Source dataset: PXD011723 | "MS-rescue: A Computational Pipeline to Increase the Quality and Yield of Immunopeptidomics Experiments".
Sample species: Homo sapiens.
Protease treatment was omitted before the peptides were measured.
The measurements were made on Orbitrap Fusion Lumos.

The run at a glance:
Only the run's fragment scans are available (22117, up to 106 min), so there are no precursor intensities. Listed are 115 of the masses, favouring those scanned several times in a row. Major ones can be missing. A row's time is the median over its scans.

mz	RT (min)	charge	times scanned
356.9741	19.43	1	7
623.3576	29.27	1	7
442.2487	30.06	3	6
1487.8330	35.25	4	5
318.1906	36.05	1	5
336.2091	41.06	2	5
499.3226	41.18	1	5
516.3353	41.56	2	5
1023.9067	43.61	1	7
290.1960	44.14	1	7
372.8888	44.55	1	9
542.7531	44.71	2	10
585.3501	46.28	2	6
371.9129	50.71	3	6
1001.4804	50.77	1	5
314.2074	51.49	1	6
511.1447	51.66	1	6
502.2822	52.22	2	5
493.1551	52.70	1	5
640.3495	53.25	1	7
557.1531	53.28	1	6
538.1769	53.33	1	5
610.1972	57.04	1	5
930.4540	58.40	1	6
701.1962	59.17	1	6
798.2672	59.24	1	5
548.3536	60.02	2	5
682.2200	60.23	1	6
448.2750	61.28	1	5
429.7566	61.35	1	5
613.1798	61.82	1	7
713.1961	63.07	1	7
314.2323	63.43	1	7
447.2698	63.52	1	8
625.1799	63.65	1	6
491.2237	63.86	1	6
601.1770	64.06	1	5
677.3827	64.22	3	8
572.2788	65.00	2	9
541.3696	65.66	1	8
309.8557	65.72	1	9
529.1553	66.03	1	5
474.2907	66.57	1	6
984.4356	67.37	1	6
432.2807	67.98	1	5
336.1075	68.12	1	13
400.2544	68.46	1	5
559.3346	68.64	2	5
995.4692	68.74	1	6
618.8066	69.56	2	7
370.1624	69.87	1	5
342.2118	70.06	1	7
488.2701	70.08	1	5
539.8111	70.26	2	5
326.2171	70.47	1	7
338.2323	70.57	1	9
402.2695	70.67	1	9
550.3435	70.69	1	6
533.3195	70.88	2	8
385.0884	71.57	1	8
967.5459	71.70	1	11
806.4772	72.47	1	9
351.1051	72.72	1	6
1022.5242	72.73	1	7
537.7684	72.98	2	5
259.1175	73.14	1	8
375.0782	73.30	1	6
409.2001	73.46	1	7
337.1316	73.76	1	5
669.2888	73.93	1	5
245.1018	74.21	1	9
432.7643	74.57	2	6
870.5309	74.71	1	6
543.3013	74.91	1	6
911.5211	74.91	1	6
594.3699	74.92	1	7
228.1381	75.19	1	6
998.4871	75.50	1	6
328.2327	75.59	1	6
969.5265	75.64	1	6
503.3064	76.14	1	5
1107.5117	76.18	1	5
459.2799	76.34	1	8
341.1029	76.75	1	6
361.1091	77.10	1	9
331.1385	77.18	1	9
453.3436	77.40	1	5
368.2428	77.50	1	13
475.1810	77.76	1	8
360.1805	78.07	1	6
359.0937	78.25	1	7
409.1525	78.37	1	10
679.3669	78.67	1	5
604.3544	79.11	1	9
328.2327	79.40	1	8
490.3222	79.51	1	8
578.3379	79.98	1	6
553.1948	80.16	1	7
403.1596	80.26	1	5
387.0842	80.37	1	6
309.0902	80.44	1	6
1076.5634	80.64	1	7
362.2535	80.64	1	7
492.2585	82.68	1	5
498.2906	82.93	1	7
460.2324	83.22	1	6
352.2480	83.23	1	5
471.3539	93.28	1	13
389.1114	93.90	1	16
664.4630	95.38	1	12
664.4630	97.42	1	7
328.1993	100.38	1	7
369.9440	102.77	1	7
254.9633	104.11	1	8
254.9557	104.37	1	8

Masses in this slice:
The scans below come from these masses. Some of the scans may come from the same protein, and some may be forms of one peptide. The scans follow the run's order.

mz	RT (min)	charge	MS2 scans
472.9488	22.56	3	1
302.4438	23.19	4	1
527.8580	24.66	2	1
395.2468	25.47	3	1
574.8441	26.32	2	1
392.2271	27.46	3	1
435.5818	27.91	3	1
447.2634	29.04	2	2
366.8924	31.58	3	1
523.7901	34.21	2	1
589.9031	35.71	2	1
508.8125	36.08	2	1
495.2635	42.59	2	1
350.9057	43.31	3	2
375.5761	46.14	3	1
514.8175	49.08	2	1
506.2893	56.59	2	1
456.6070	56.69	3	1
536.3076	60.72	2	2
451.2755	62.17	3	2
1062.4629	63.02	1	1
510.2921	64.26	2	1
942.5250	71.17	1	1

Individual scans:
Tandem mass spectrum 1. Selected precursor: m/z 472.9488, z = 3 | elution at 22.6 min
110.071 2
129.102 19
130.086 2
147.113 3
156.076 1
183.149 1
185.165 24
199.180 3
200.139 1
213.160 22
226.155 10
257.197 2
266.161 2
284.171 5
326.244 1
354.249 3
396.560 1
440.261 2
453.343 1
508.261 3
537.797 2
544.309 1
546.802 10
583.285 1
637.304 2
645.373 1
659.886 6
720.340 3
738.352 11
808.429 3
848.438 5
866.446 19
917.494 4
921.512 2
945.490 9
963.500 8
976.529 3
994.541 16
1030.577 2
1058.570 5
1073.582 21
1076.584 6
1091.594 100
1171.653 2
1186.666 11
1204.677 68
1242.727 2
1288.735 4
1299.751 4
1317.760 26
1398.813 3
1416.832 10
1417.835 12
Proposed sequence: VLLPKKTESHHK
Confidence in the match: confident, 99%
Source protein: Histone H2A type 1-B/E (H2AC4, P04908) (or a close relative)
Peak identities: [(110.07, "imm. H"), (129.10, "y1-18"), (130.09, "y1-17"), (147.11, "y1"), (185.17, "a2"), (213.16, "b2"), (226.16, "internal-PK"), (257.20, "internal-KK"), (266.16, "y2-18"), (284.17, "y2"), (326.24, "b3"), (354.25, "internal-PKK"), (508.26, "y4"), (637.30, "y5"), (720.34, "y6-18"), (738.35, "y6"), (848.44, "y7-18"), (866.45, "y7"), (976.53, "y8-18"), (994.54, "y8"), (1073.58, "y9-18"), (1091.59, "y9"), (1186.67, "y10-18"), (1204.68, "y10"), (1299.75, "y11-18"), (1317.76, "y11"), (1416.83, "precursor"), (1417.84, "precursor iso1")]

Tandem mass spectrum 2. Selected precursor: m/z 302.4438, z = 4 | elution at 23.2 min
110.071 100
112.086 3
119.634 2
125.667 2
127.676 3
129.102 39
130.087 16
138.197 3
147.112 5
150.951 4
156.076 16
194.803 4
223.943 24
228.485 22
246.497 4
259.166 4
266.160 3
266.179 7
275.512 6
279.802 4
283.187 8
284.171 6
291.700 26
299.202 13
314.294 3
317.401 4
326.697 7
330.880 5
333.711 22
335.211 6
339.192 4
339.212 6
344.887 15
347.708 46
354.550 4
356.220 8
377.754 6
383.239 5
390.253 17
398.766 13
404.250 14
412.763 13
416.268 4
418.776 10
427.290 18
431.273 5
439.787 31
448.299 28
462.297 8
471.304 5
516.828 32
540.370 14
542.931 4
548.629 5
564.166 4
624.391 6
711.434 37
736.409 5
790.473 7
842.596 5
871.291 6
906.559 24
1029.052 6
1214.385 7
Proposed sequence: RLRRELVHK
Confidence in the match: confident, 99%
Source protein: Targeting protein for Xklp2 (TPX2, Q9ULW0)
Peak identities: [(110.07, "imm. H"), (112.09, "imm. R-17"), (129.10, "y1-18"), (130.09, "y1-17"), (147.11, "y1"), (194.80, "b4^3"), (266.16, "y2-18"), (275.51, "b6^3"), (283.19, "b4-17^2"), (284.17, "y2"), (291.70, "b4^2"), (347.71, "b5-17^2"), (356.22, "b5^2"), (383.24, "y3"), (404.25, "b6-17^2"), (412.76, "b6^2"), (462.30, "b7^2"), (516.83, "y8-18^2"), (711.43, "b5"), (906.56, "b7-17")]

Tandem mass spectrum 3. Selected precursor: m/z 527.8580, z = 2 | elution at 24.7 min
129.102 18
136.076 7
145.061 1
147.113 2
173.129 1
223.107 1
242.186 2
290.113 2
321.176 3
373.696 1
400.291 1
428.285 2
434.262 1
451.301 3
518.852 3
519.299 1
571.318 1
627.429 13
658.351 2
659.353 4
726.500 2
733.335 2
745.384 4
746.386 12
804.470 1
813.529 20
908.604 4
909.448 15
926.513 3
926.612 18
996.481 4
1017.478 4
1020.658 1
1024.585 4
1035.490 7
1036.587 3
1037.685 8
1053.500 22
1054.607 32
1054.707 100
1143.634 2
Proposed sequence: KLSVPVRKK
Confidence in the match: confident, 99%
Source protein: Transcriptional regulator ATRX (ATRX, P46100)
Peak identities: [(129.10, "y1-18"), (147.11, "y1"), (242.19, "b2"), (400.29, "a4"), (428.29, "b4"), (518.85, "precursor-18^2"), (627.43, "y5"), (726.50, "y6"), (813.53, "y7"), (908.60, "b8"), (926.61, "y8"), (1054.71, "precursor")]
Probably co-isolated: GSYSSHISSK (2+, m/z 526.75): b2 145.06, y3 321.18, y4 434.26, y5 571.32, y6 658.35, y7 745.38

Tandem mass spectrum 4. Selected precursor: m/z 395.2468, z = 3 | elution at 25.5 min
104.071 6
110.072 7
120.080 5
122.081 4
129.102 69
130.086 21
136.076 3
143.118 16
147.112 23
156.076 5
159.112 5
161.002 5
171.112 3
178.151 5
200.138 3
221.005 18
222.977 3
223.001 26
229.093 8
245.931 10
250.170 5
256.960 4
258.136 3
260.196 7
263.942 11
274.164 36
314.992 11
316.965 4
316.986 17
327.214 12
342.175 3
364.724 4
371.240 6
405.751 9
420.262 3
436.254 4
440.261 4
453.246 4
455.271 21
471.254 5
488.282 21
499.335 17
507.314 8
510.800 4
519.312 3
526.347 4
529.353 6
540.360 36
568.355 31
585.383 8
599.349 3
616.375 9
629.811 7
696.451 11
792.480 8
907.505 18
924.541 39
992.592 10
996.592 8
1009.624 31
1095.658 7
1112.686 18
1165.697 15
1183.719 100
Proposed sequence: AVRQLKNNLK
Confidence in the match: confident, 99%
Source protein: Lon protease homolog 2, peroxisomal (LONP2, Q86WA8)
Peak identities: [(129.10, "y1-18"), (130.09, "y1-17"), (143.12, "a2"), (147.11, "y1"), (171.11, "b2"), (260.20, "y2"), (327.21, "b3"), (342.18, "internal-NNL"), (405.75, "b7^2"), (455.27, "b4"), (471.25, "y4-17"), (488.28, "y4"), (507.31, "y8^2"), (510.80, "b9-17^2"), (519.31, "b9^2"), (526.35, "internal-RQLK"), (540.36, "a5"), (568.36, "b5"), (599.35, "y5-17"), (616.38, "y5"), (696.45, "b6"), (792.48, "b7-18"), (907.51, "b8-17"), (924.54, "b8"), (996.59, "y8-17"), (1095.66, "y9-17"), (1112.69, "y9"), (1183.72, "precursor")]

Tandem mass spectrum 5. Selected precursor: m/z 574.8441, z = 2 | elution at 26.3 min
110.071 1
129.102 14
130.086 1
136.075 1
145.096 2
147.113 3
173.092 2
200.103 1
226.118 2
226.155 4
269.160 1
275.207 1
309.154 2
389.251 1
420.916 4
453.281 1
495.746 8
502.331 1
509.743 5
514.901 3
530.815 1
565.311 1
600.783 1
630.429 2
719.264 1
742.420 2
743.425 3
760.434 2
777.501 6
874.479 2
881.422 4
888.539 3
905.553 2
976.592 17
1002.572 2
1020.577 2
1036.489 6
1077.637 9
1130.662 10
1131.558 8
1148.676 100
Proposed sequence: ATAQFKINKK
Confidence in the match: confident, 99%
Source protein: Kinetochore protein Nuf2 (NUF2, Q9BZD4)
Peak identities: [(129.10, "y1-18"), (130.09, "y1-17"), (145.10, "a2"), (147.11, "y1"), (173.09, "b2"), (226.12, "b3-18"), (275.21, "y2"), (389.25, "y3"), (453.28, "y7^2"), (502.33, "y4"), (530.82, "y9-17^2"), (630.43, "y5"), (742.42, "b7-18"), (760.43, "b7"), (777.50, "y6"), (874.48, "b8"), (905.55, "y7"), (976.59, "y8"), (1002.57, "b9"), (1077.64, "y9"), (1148.68, "precursor")]

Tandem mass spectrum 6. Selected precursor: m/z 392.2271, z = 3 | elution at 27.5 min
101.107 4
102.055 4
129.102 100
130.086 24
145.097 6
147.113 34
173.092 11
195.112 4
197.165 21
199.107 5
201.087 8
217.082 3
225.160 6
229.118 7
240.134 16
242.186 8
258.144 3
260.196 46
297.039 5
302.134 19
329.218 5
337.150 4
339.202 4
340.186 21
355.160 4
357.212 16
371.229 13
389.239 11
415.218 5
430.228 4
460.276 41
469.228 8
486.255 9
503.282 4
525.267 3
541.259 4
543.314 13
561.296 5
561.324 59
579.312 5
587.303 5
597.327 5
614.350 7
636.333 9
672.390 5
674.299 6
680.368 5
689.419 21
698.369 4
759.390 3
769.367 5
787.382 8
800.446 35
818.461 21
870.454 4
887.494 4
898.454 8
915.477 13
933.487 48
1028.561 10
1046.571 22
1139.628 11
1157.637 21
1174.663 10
Proposed sequence: KIDEKTAELK
Confidence in the match: confident, 99%
Source protein: Kinetochore protein Nuf2 (NUF2, Q9BZD4)
Peak identities: [(101.11, "a1"), (102.06, "imm. E"), (129.10, "y1-18"), (130.09, "y1-17"), (145.10, "internal-TA-28"), (147.11, "y1"), (173.09, "internal-TA"), (201.09, "internal-AE"), (225.16, "b2-17"), (229.12, "internal-ID"), (240.13, "internal-EK-18"), (242.19, "b2"), (258.14, "internal-EK"), (260.20, "y2"), (302.13, "internal-TAE"), (329.22, "a3"), (339.20, "b3-18"), (340.19, "b3-17"), (357.21, "b3"), (371.23, "y3-18"), (389.24, "y3"), (415.22, "internal-TAEL"), (430.23, "internal-EKTA"), (460.28, "y4"), (469.23, "b4-17"), (486.26, "b4"), (543.31, "y5-18"), (561.32, "y5"), (597.33, "b5-17"), (614.35, "b5"), (672.39, "y6-17"), (689.42, "y6"), (698.37, "b6-17"), (800.45, "y7-18"), (818.46, "y7"), (898.45, "b8-17"), (915.48, "b8"), (933.49, "y8"), (1028.56, "b9"), (1046.57, "y9"), (1174.66, "precursor")]

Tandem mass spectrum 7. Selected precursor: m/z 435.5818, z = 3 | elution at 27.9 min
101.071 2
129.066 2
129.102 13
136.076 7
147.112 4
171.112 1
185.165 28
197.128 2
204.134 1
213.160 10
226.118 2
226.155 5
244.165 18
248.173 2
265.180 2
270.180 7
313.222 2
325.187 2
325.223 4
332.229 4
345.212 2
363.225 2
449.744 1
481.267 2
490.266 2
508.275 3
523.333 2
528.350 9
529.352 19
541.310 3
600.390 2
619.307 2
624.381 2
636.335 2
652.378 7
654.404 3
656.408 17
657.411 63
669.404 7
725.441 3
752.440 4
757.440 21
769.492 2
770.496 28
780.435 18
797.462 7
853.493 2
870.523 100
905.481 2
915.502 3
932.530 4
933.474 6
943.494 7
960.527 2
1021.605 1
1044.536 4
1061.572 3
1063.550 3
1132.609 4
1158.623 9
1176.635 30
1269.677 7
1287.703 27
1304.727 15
Proposed sequence: KLRAAEQYTPK
Confidence in the match: confident, 98%
Source protein: Fatty acid synthase (FASN, P49327)
Peak identities: [(101.07, "imm. Q"), (129.10, "y1-18"), (136.08, "imm. Y"), (147.11, "y1"), (226.16, "y2-18"), (244.17, "y2"), (345.21, "y3"), (490.27, "y4-18"), (508.28, "y4"), (523.33, "b5-17"), (619.31, "y5-17"), (636.34, "y5"), (652.38, "b6-17"), (669.40, "b6"), (780.44, "b7-17"), (797.46, "b7"), (932.53, "a8"), (943.49, "b8-17"), (960.53, "b8"), (1044.54, "b9-17"), (1061.57, "b9"), (1063.55, "y9"), (1158.62, "b10"), (1176.64, "y10"), (1304.73, "precursor")]
Probably co-isolated: VLGAPVKGK (2+, m/z 434.78): y2 204.13, b2 213.16, b3 270.18, y3 332.23, y5 528.35, y7 656.41, y8 769.49

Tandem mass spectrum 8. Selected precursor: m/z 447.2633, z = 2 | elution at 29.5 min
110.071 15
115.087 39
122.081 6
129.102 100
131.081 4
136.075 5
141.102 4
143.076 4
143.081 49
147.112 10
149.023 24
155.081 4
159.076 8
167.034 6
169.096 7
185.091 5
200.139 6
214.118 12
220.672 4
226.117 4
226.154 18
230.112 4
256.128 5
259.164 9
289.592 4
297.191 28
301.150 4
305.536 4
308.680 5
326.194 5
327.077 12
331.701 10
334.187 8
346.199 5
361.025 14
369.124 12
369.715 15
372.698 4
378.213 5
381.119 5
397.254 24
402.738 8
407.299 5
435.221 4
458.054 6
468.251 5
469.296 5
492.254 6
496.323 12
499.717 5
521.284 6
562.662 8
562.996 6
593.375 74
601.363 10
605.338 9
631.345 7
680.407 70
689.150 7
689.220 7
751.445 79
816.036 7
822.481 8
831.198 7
Proposed sequence: AAASPVHLK
Confidence in the match: confident, 99%
Source protein: B-cell CLL/lymphoma 9 protein (BCL9, O00512)
Peak identities: [(110.07, "imm. H"), (115.09, "a2"), (129.10, "y1-18"), (131.08, "internal-AS-28"), (143.08, "b2"), (147.11, "y1"), (159.08, "internal-AS"), (185.09, "internal-SP"), (214.12, "b3"), (230.11, "internal-AAS"), (256.13, "internal-ASP"), (297.19, "y5^2"), (301.15, "b4"), (331.70, "y6-18^2"), (334.19, "internal-PVH"), (397.25, "y3"), (402.74, "y8-18^2"), (496.32, "y4"), (593.38, "y5"), (680.41, "y6"), (751.45, "y7"), (822.48, "y8")]

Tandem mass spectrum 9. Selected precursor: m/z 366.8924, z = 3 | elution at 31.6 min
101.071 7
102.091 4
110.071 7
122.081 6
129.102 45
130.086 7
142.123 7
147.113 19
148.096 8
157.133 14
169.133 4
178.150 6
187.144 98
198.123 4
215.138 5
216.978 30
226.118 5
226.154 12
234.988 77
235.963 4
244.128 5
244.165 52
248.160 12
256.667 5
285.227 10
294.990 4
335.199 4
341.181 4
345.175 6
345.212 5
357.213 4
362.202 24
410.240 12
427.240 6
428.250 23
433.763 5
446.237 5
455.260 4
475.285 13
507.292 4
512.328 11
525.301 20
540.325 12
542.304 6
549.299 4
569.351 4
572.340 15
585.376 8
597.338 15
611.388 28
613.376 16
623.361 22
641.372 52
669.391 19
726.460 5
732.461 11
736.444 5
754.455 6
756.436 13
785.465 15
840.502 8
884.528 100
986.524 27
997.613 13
Proposed sequence: TIVNRGITPK
Confidence in the match: confident, 99%
Source protein: Calcium-independent phospholipase A2-gamma (PNPLA8, Q9NP80)
Peak identities: [(129.10, "y1-18"), (130.09, "y1-17"), (147.11, "y1"), (187.14, "a2"), (215.14, "b2"), (226.15, "y2-18"), (244.17, "y2"), (345.21, "y3"), (410.24, "b4-18"), (427.24, "internal-VNRG"), (428.25, "b4"), (433.76, "y8-18^2"), (613.38, "a6"), (623.36, "b6-18"), (641.37, "b6"), (726.46, "a7"), (736.44, "b7-18"), (754.46, "b7"), (785.47, "y7"), (884.53, "y8"), (997.61, "y9")]

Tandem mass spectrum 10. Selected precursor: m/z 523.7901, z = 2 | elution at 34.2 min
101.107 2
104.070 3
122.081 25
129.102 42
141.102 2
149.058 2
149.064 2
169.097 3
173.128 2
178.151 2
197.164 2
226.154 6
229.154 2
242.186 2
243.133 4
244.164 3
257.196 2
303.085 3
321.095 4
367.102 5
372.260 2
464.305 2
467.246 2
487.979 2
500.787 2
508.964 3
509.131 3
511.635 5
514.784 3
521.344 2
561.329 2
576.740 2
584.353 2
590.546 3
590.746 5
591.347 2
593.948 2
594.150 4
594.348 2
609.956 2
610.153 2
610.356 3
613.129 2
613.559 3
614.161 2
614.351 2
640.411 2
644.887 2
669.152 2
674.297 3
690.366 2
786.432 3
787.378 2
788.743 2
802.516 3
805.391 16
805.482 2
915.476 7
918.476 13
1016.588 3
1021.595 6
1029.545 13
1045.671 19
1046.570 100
Compared with scan 6, this peptide measures about 128.09 Da lighter. Recurring here: scan 6's b2, b5 and b8. Shifted by that mass: that scan's y6 to 561.33 (y5 here), y7 to 690.37 (y6 here), y8 to 805.39 (y7 here), y9 to 918.48 (y8 here).
Proposed sequence: KIDEKTAEL
Confidence in the match: confident, 99%
Source protein: Kinetochore protein Nuf2 (NUF2, Q9BZD4)
Peak identities: [(101.11, "a1"), (242.19, "b2"), (243.13, "y2-18"), (514.78, "precursor-18^2"), (561.33, "y5"), (614.35, "b5"), (690.37, "y6"), (786.43, "b7"), (787.38, "y7-18"), (805.39, "y7"), (915.48, "b8"), (918.48, "y8"), (1046.57, "precursor")]

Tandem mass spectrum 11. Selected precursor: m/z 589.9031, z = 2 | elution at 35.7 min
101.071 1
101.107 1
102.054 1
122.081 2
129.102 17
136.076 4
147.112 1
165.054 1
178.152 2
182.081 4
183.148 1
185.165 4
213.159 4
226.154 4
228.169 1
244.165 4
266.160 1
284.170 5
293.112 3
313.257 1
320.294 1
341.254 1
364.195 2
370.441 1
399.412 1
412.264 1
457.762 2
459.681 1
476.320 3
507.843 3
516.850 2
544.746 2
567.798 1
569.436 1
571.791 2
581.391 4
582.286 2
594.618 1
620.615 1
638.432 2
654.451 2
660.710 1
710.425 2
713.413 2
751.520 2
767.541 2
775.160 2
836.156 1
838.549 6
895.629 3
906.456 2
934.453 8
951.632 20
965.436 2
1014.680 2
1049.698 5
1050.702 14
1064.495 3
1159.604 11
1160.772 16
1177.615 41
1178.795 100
Proposed sequence: KVLSILLKHK
Confidence in the match: confident, 99%
Source protein: Nuclear factor NF-kappa-B p105 subunit (NFKB1, P19838)
Peak identities: [(101.11, "a1"), (129.10, "y1-18"), (147.11, "y1"), (228.17, "b2"), (266.16, "y2-18"), (284.17, "y2"), (313.26, "a3"), (341.25, "b3"), (412.26, "y3"), (476.32, "y8^2"), (507.84, "b9-18^2"), (516.85, "b9^2"), (581.39, "precursor-17^2"), (638.43, "y5"), (654.45, "b6"), (751.52, "y6"), (767.54, "b7"), (838.55, "y7"), (895.63, "b8"), (951.63, "y8"), (1014.68, "b9-18"), (1050.70, "y9"), (1178.80, "precursor")]

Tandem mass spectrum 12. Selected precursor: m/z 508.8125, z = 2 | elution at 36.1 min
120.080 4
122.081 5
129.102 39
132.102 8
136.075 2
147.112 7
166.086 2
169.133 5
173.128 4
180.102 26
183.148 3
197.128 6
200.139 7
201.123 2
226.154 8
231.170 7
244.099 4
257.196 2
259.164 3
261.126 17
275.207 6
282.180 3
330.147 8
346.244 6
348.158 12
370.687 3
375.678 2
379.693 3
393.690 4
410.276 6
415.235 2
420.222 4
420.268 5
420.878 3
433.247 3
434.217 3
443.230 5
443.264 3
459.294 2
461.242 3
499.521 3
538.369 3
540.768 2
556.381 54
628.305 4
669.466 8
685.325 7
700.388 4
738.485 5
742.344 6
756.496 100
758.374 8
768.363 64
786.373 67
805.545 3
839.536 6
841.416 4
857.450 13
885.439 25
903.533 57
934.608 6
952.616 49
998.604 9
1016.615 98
Proposed sequence: LM(+15.99)SLPIAKK
Confidence in the match: confident, 99%
Source protein: Bombesin receptor-activated protein C6orf89 (C6orf89, Q6UWU4)
Peak identities: [(129.10, "y1-18"), (147.11, "y1"), (197.13, "b2-64"), (257.20, "y2-18"), (261.13, "b2"), (275.21, "y2"), (282.18, "internal-PIA"), (330.15, "b3-18"), (346.24, "y3"), (348.16, "b3"), (410.28, "internal-PIAK"), (433.25, "a4"), (443.23, "b4-18"), (443.26, "y8-18^2"), (461.24, "b4"), (556.38, "y5"), (669.47, "y6"), (738.49, "y7-18"), (756.50, "y7"), (839.54, "y8-64"), (903.53, "y8"), (1016.62, "precursor")]

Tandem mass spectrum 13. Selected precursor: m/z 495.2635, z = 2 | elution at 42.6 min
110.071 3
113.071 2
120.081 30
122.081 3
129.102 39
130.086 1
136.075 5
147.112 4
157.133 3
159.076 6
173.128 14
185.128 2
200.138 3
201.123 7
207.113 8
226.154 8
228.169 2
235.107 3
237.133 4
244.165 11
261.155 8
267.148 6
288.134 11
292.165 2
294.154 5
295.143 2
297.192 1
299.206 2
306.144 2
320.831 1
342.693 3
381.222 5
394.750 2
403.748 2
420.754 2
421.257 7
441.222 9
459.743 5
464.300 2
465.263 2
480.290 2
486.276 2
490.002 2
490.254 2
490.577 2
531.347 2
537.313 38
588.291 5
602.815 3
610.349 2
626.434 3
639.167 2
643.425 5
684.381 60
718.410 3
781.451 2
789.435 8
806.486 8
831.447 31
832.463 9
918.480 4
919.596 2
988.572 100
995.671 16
Proposed sequence: ASFFGVHPK
Confidence in the match: confident, 99%
Source protein: Fatty acid synthase (FASN, P49327)
Peak identities: [(110.07, "imm. H"), (120.08, "imm. F"), (129.10, "y1-18"), (130.09, "y1-17"), (147.11, "y1"), (159.08, "b2"), (226.15, "y2-18"), (244.17, "y2"), (288.13, "b3-18"), (294.15, "internal-GVH"), (306.14, "b3"), (342.69, "y6^2"), (381.22, "y3"), (441.22, "internal-FGVH"), (459.74, "y8^2"), (480.29, "y4"), (537.31, "y5"), (684.38, "y6"), (831.45, "y7"), (918.48, "y8")]

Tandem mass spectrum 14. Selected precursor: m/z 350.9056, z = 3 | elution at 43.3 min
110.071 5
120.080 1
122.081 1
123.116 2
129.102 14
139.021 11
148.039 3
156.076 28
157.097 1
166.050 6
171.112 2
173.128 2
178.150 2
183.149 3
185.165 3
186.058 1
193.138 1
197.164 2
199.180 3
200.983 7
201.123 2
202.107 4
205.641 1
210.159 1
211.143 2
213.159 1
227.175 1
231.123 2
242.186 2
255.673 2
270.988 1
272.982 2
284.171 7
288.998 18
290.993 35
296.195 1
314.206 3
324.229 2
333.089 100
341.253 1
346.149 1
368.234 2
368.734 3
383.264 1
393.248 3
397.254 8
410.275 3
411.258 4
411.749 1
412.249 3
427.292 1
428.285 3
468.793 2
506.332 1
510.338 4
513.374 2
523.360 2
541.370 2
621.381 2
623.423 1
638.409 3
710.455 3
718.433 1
Compared with scan 11, this peptide measures about 128.10 Da lighter. The peaks in common include that scan's b3. Shifted by that mass: scan 11's y2 to 156.08 (y1 here), y3 to 284.17 (y2 here), y5 to 510.34 (y4 here), y6 to 623.42 (y5 here), y7 to 710.46 (y6 here).
Proposed sequence: KVLSILLKH
Confidence in the match: confident, 99%
Source protein: Nuclear factor NF-kappa-B p105 subunit (NFKB1, P19838)
Peak identities: [(110.07, "imm. H"), (156.08, "y1"), (205.64, "b4-18^2"), (210.16, "b2-18"), (211.14, "b2-17"), (255.67, "y4^2"), (284.17, "y2"), (296.20, "internal-LSI-18"), (314.21, "internal-LSI"), (324.23, "b3-17"), (341.25, "b3"), (397.25, "y3"), (410.28, "b4-18"), (411.26, "b4-17"), (427.29, "internal-LSIL"), (428.29, "b4"), (510.34, "y4"), (513.37, "a5"), (523.36, "b5-18"), (541.37, "b5"), (623.42, "y5"), (710.46, "y6")]

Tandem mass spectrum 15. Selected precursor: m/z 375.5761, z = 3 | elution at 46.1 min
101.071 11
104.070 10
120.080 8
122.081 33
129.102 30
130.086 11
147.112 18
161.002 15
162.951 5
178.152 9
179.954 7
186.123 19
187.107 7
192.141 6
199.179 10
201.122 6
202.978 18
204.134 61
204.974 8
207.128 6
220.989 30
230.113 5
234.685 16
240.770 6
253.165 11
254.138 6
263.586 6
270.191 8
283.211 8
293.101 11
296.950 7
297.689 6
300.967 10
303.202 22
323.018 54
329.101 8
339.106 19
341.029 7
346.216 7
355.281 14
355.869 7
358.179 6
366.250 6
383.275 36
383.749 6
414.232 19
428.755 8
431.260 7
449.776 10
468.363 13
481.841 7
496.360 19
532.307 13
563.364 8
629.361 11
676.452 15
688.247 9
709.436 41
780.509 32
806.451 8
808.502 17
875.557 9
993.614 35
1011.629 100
Proposed sequence: ILRIPTQVGK
Confidence in the match: confident, 99%
Source protein: Rab11 family-interacting protein 1 (RAB11FIP1, Q6WKZ4)
Peak identities: [(101.07, "imm. Q"), (129.10, "y1-18"), (130.09, "y1-17"), (147.11, "y1"), (186.12, "y2-18"), (187.11, "y2-17"), (192.14, "b3^2"), (199.18, "a2"), (204.13, "y2"), (230.11, "internal-TQ"), (270.19, "internal-LR"), (303.20, "y3"), (355.28, "a3"), (366.25, "b3-17"), (383.28, "b3"), (414.23, "y4-17"), (431.26, "y4"), (449.78, "y8^2"), (468.36, "a4"), (496.36, "b4"), (532.31, "y5"), (629.36, "y6"), (676.45, "b6-18"), (993.61, "y9-18"), (1011.63, "y9")]

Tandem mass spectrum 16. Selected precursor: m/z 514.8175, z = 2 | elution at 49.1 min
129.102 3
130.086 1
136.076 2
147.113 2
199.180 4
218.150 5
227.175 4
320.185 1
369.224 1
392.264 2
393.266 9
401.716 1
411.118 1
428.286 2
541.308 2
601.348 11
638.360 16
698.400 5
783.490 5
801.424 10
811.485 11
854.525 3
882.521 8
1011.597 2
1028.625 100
Proposed sequence: RLMSLPIAK
Confidence in the match: confident, 99%
Source protein: Bombesin receptor-activated protein C6orf89 (C6orf89, Q6UWU4)
Peak identities: [(129.10, "y1-18"), (130.09, "y1-17"), (147.11, "y1"), (218.15, "y2"), (428.29, "y4"), (601.35, "b5"), (698.40, "b6"), (783.49, "a7"), (811.49, "b7"), (854.53, "a8"), (882.52, "b8"), (1028.63, "precursor")]

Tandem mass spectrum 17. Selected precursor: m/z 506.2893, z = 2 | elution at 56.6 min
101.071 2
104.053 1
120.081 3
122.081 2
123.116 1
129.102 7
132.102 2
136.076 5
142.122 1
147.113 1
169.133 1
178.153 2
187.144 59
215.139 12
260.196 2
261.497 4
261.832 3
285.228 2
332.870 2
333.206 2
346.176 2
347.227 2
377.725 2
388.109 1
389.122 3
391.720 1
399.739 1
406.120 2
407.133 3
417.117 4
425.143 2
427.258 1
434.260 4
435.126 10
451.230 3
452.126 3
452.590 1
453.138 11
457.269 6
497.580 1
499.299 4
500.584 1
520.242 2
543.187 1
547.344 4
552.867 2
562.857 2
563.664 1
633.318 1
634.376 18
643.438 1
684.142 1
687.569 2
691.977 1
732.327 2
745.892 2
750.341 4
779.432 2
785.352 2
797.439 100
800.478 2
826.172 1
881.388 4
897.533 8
Proposed sequence: TIYSISSLK
Confidence in the match: confident, 99%
Source protein: Dolichyl pyrophosphate Glc1Man9GlcNAc2 alpha-1,3-glucosyltransferase (ALG8, Q9BVK2)
Peak identities: [(129.10, "y1-18"), (136.08, "imm. Y"), (147.11, "y1"), (187.14, "a2"), (215.14, "b2"), (260.20, "y2"), (347.23, "y3"), (434.26, "y4"), (547.34, "y5"), (634.38, "y6"), (779.43, "y7-18"), (797.44, "y7")]

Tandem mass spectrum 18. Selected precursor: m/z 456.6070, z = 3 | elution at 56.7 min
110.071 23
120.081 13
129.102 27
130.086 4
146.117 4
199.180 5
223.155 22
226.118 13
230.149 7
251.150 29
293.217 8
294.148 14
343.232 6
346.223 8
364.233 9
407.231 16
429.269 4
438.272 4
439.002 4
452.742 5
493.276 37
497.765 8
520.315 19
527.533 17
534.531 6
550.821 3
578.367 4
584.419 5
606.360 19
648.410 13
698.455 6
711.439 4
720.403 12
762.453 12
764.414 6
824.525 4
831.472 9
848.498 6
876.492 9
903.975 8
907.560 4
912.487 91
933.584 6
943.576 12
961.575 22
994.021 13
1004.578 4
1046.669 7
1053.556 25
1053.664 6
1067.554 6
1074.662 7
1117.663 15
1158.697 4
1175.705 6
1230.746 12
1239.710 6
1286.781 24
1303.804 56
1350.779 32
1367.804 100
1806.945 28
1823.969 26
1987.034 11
Proposed sequence: HLLELNKLIM(+15.99)K
Confidence in the match: confident, 99%
Source protein: Centromere protein H (CENPH, Q9H3R5)
Peak identities: [(110.07, "imm. H"), (129.10, "y1-18"), (130.09, "y1-17"), (223.16, "a2"), (230.15, "y2-64"), (251.15, "b2"), (294.15, "y2"), (343.23, "y3-64"), (346.22, "b3-18"), (364.23, "b3"), (407.23, "y3"), (438.27, "y7^2"), (493.28, "b4"), (520.32, "y4"), (550.82, "y9-17^2"), (578.37, "a5"), (606.36, "b5"), (648.41, "y5"), (698.46, "y6-64"), (720.40, "b6"), (762.45, "y6"), (831.47, "b7-17"), (848.50, "b7"), (933.58, "a8"), (943.58, "b8-18"), (961.58, "b8"), (1004.58, "y8"), (1046.67, "a9"), (1053.66, "y9-64"), (1074.66, "b9"), (1117.66, "y9"), (1230.75, "y10"), (1367.80, "precursor")]

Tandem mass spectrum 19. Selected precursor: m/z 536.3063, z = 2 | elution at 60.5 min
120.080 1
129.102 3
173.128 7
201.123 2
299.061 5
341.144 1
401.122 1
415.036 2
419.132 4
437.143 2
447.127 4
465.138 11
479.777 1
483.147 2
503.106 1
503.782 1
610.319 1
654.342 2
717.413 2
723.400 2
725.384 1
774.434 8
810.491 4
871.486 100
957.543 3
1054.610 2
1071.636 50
Proposed sequence: SLPGADSLLAK
Confidence in the match: probable, 90%
Source protein: Transformation/transcription domain-associated protein (TRRAP, Q9Y4A5)
Peak identities: [(129.10, "y1-18"), (173.13, "a2"), (201.12, "b2"), (341.14, "internal-PGAD"), (717.41, "y7"), (774.43, "y8"), (871.49, "y9")]

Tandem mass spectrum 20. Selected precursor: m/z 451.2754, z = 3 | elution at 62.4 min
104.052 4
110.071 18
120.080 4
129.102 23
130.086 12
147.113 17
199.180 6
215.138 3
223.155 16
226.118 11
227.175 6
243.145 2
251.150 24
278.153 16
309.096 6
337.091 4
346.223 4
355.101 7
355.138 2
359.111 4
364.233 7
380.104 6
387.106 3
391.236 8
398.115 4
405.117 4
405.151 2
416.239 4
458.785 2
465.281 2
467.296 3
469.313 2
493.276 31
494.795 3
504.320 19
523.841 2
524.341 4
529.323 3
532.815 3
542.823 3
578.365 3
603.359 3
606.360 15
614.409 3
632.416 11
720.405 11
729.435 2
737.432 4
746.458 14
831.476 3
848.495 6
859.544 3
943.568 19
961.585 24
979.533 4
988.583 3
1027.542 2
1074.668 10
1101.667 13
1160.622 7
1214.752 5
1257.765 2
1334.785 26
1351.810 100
Against scan 18, this peptide measures about 15.99 Da lighter. Recurring here: scan 18's b2, b3, b4, b5, b6, b7, b8 and b9. Shifted by that mass: that scan's y2 to 278.15, y3 to 391.24, y4 to 504.32, y5 to 632.42, y6 to 746.46.
Proposed sequence: HLLELNKLIMK
Confidence in the match: confident, 99%
Source protein: Centromere protein H (CENPH, Q9H3R5)
Peak identities: [(104.05, "imm. M"), (110.07, "imm. H"), (129.10, "y1-18"), (130.09, "y1-17"), (147.11, "y1"), (199.18, "internal-LL-28"), (223.16, "a2"), (227.18, "internal-LL"), (243.15, "internal-NK"), (251.15, "b2"), (278.15, "y2"), (346.22, "b3-18"), (364.23, "b3"), (391.24, "y3"), (416.24, "b7-17^2"), (465.28, "a4"), (469.31, "internal-LNKL"), (493.28, "b4"), (494.80, "y8^2"), (504.32, "y4"), (529.32, "b9-17^2"), (542.82, "y9-17^2"), (578.37, "a5"), (603.36, "b10^2"), (606.36, "b5"), (632.42, "y5"), (720.41, "b6"), (729.44, "y6-17"), (746.46, "y6"), (831.48, "b7-17"), (848.50, "b7"), (859.54, "y7"), (943.57, "b8-18"), (961.59, "b8"), (988.58, "y8"), (1074.67, "b9"), (1101.67, "y9"), (1214.75, "y10"), (1351.81, "precursor")]

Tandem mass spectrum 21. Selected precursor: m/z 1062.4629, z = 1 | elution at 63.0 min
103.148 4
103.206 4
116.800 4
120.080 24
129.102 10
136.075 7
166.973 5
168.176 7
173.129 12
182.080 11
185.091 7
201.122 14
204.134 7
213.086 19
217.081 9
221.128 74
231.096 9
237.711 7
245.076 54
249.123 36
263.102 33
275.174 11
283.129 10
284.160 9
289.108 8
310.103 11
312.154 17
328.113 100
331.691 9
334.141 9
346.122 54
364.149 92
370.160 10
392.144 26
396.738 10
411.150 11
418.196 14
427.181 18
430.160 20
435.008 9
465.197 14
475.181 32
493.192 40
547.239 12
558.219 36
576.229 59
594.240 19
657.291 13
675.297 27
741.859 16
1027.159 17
Proposed sequence: TFDETVSTY
Confidence in the match: confident, 99%
Source protein: Targeting protein for Xklp2 (TPX2, Q9ULW0)
Peak identities: [(120.08, "imm. F"), (136.08, "imm. Y"), (173.13, "internal-TV-28"), (182.08, "y1"), (201.12, "internal-TV"), (213.09, "internal-ET-18"), (217.08, "internal-DE-28"), (221.13, "a2"), (231.10, "internal-ET"), (245.08, "internal-DE"), (249.12, "b2"), (263.10, "internal-FD"), (283.13, "y2"), (328.11, "internal-DET-18"), (346.12, "internal-DET"), (364.15, "b3"), (370.16, "y3"), (392.14, "internal-FDE"), (465.20, "a4"), (475.18, "b4-18"), (493.19, "b4"), (576.23, "b5-18"), (594.24, "b5"), (675.30, "b6-18")]

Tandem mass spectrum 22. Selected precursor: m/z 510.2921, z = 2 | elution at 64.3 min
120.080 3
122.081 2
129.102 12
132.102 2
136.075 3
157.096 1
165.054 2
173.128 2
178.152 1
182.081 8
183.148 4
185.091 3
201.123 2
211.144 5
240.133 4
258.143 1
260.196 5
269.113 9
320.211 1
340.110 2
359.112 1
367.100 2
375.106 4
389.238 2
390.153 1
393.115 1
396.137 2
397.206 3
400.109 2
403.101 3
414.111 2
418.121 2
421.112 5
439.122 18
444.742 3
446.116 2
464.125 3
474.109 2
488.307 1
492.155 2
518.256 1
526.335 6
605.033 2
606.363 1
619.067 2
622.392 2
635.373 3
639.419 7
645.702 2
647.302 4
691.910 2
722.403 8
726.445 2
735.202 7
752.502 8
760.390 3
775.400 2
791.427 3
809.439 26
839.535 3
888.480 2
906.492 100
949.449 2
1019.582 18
Proposed sequence: LPSSFVEKL
Confidence in the match: confident, 99%
Source protein: Serine/threonine-protein kinase SMG1 (SMG1, Q96Q15)
Peak identities: [(120.08, "imm. F"), (132.10, "y1"), (157.10, "internal-PS-28"), (183.15, "a2"), (185.09, "internal-PS"), (211.14, "b2"), (240.13, "internal-EK-18"), (258.14, "internal-EK"), (260.20, "y2"), (389.24, "y3"), (444.74, "b8^2"), (488.31, "y4"), (518.26, "internal-PSSFV"), (635.37, "y5"), (647.30, "internal-PSSFVE"), (722.40, "y6"), (760.39, "b7"), (791.43, "y7-18"), (809.44, "y7"), (888.48, "b8"), (906.49, "y8")]

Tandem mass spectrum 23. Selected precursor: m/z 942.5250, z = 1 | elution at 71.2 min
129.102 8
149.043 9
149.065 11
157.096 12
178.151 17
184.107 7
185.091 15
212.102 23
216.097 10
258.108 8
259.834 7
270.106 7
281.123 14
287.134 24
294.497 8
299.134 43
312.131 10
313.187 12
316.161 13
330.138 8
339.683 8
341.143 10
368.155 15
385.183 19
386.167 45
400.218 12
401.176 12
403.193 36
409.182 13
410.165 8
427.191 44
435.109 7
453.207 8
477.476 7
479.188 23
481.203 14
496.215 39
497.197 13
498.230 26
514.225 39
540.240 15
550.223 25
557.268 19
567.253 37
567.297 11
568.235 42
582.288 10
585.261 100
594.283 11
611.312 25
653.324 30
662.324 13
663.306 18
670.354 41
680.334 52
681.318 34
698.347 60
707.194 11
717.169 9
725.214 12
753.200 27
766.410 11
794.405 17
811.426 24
Proposed sequence: SPNSQALIL
Confidence in the match: confident, 99%
Source protein: Centrosomal protein CEP57L1 (CEP57L1, Q8IYX8)
Peak identities: [(157.10, "a2"), (184.11, "internal-PN-28"), (185.09, "b2"), (212.10, "internal-PN"), (216.10, "internal-SQ"), (287.13, "internal-SQA"), (299.13, "b3"), (312.13, "internal-NSQ-18"), (313.19, "internal-QAL"), (330.14, "internal-NSQ"), (368.16, "b4-18"), (386.17, "b4"), (400.22, "internal-SQAL"), (401.18, "internal-NSQA"), (427.19, "internal-PNSQ"), (496.22, "b5-18"), (497.20, "b5-17"), (498.23, "internal-PNSQA"), (514.23, "b5"), (557.27, "a6"), (567.25, "b6-18"), (568.24, "b6-17"), (585.26, "b6"), (611.31, "internal-PNSQAL"), (670.35, "a7"), (680.33, "b7-18"), (681.32, "b7-17"), (698.35, "b7"), (794.41, "b8-17"), (811.43, "b8")]

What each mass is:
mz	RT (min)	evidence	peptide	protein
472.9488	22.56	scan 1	VLLPKKTESHHK	H2AC4 (or a close relative)
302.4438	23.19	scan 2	RLRRELVHK	TPX2
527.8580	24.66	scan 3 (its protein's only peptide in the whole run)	KLSVPVRKK	ATRX (rests on one peptide)
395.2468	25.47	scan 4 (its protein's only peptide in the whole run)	AVRQLKNNLK	LONP2 (rests on one peptide)
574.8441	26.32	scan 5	ATAQFKINKK	NUF2
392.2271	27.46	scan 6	KIDEKTAELK	NUF2
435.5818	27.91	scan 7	KLRAAEQYTPK	FASN
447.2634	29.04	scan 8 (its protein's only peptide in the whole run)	AAASPVHLK	BCL9 (rests on one peptide)
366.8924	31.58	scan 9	TIVNRGITPK	PNPLA8
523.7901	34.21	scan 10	KIDEKTAEL	NUF2
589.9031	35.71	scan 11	KVLSILLKHK	NFKB1
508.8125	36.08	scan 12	LM(+15.99)SLPIAKK	C6orf89
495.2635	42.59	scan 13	ASFFGVHPK	FASN
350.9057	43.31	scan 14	KVLSILLKH	NFKB1
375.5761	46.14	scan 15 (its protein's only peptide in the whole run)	ILRIPTQVGK	RAB11FIP1 (rests on one peptide)
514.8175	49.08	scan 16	RLMSLPIAK	C6orf89
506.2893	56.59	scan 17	TIYSISSLK	ALG8
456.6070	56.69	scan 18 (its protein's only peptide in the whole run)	HLLELNKLIM(+15.99)K	CENPH (rests on one peptide)
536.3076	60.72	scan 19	SLPGADSLLAK	TRRAP
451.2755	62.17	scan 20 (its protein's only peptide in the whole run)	HLLELNKLIMK	CENPH (rests on one peptide)
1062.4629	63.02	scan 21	TFDETVSTY	TPX2
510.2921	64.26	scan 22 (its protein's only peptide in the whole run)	LPSSFVEKL	SMG1 (rests on one peptide)
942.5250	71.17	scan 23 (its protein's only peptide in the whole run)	SPNSQALIL	CEP57L1 (rests on one peptide)

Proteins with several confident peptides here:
- Scans 2 and 21: 2 peptides of Targeting protein for Xklp2 (TPX2, Q9ULW0). These scans cover residues 316-324 and 706-714 of its 747 residues.
- Scans 5, 6 and 10: 3 peptides of Kinetochore protein Nuf2 (NUF2, Q9BZD4). These scans cover residues 353-362 and 447-456 of its 464 residues.
- Scans 7 and 13: 2 peptides of Fatty acid synthase (FASN, P49327). These scans cover residues 62-70 and 2426-2436 of its 2511 residues.
- Scans 11 and 14: 2 peptides of Nuclear factor NF-kappa-B p105 subunit (NFKB1, P19838). These scans cover residues 629-638 of its 968 residues.
- Scans 12 and 16: 2 peptides of Bombesin receptor-activated protein C6orf89 (C6orf89, Q6UWU4). These scans cover residues 105-114 of its 347 residues.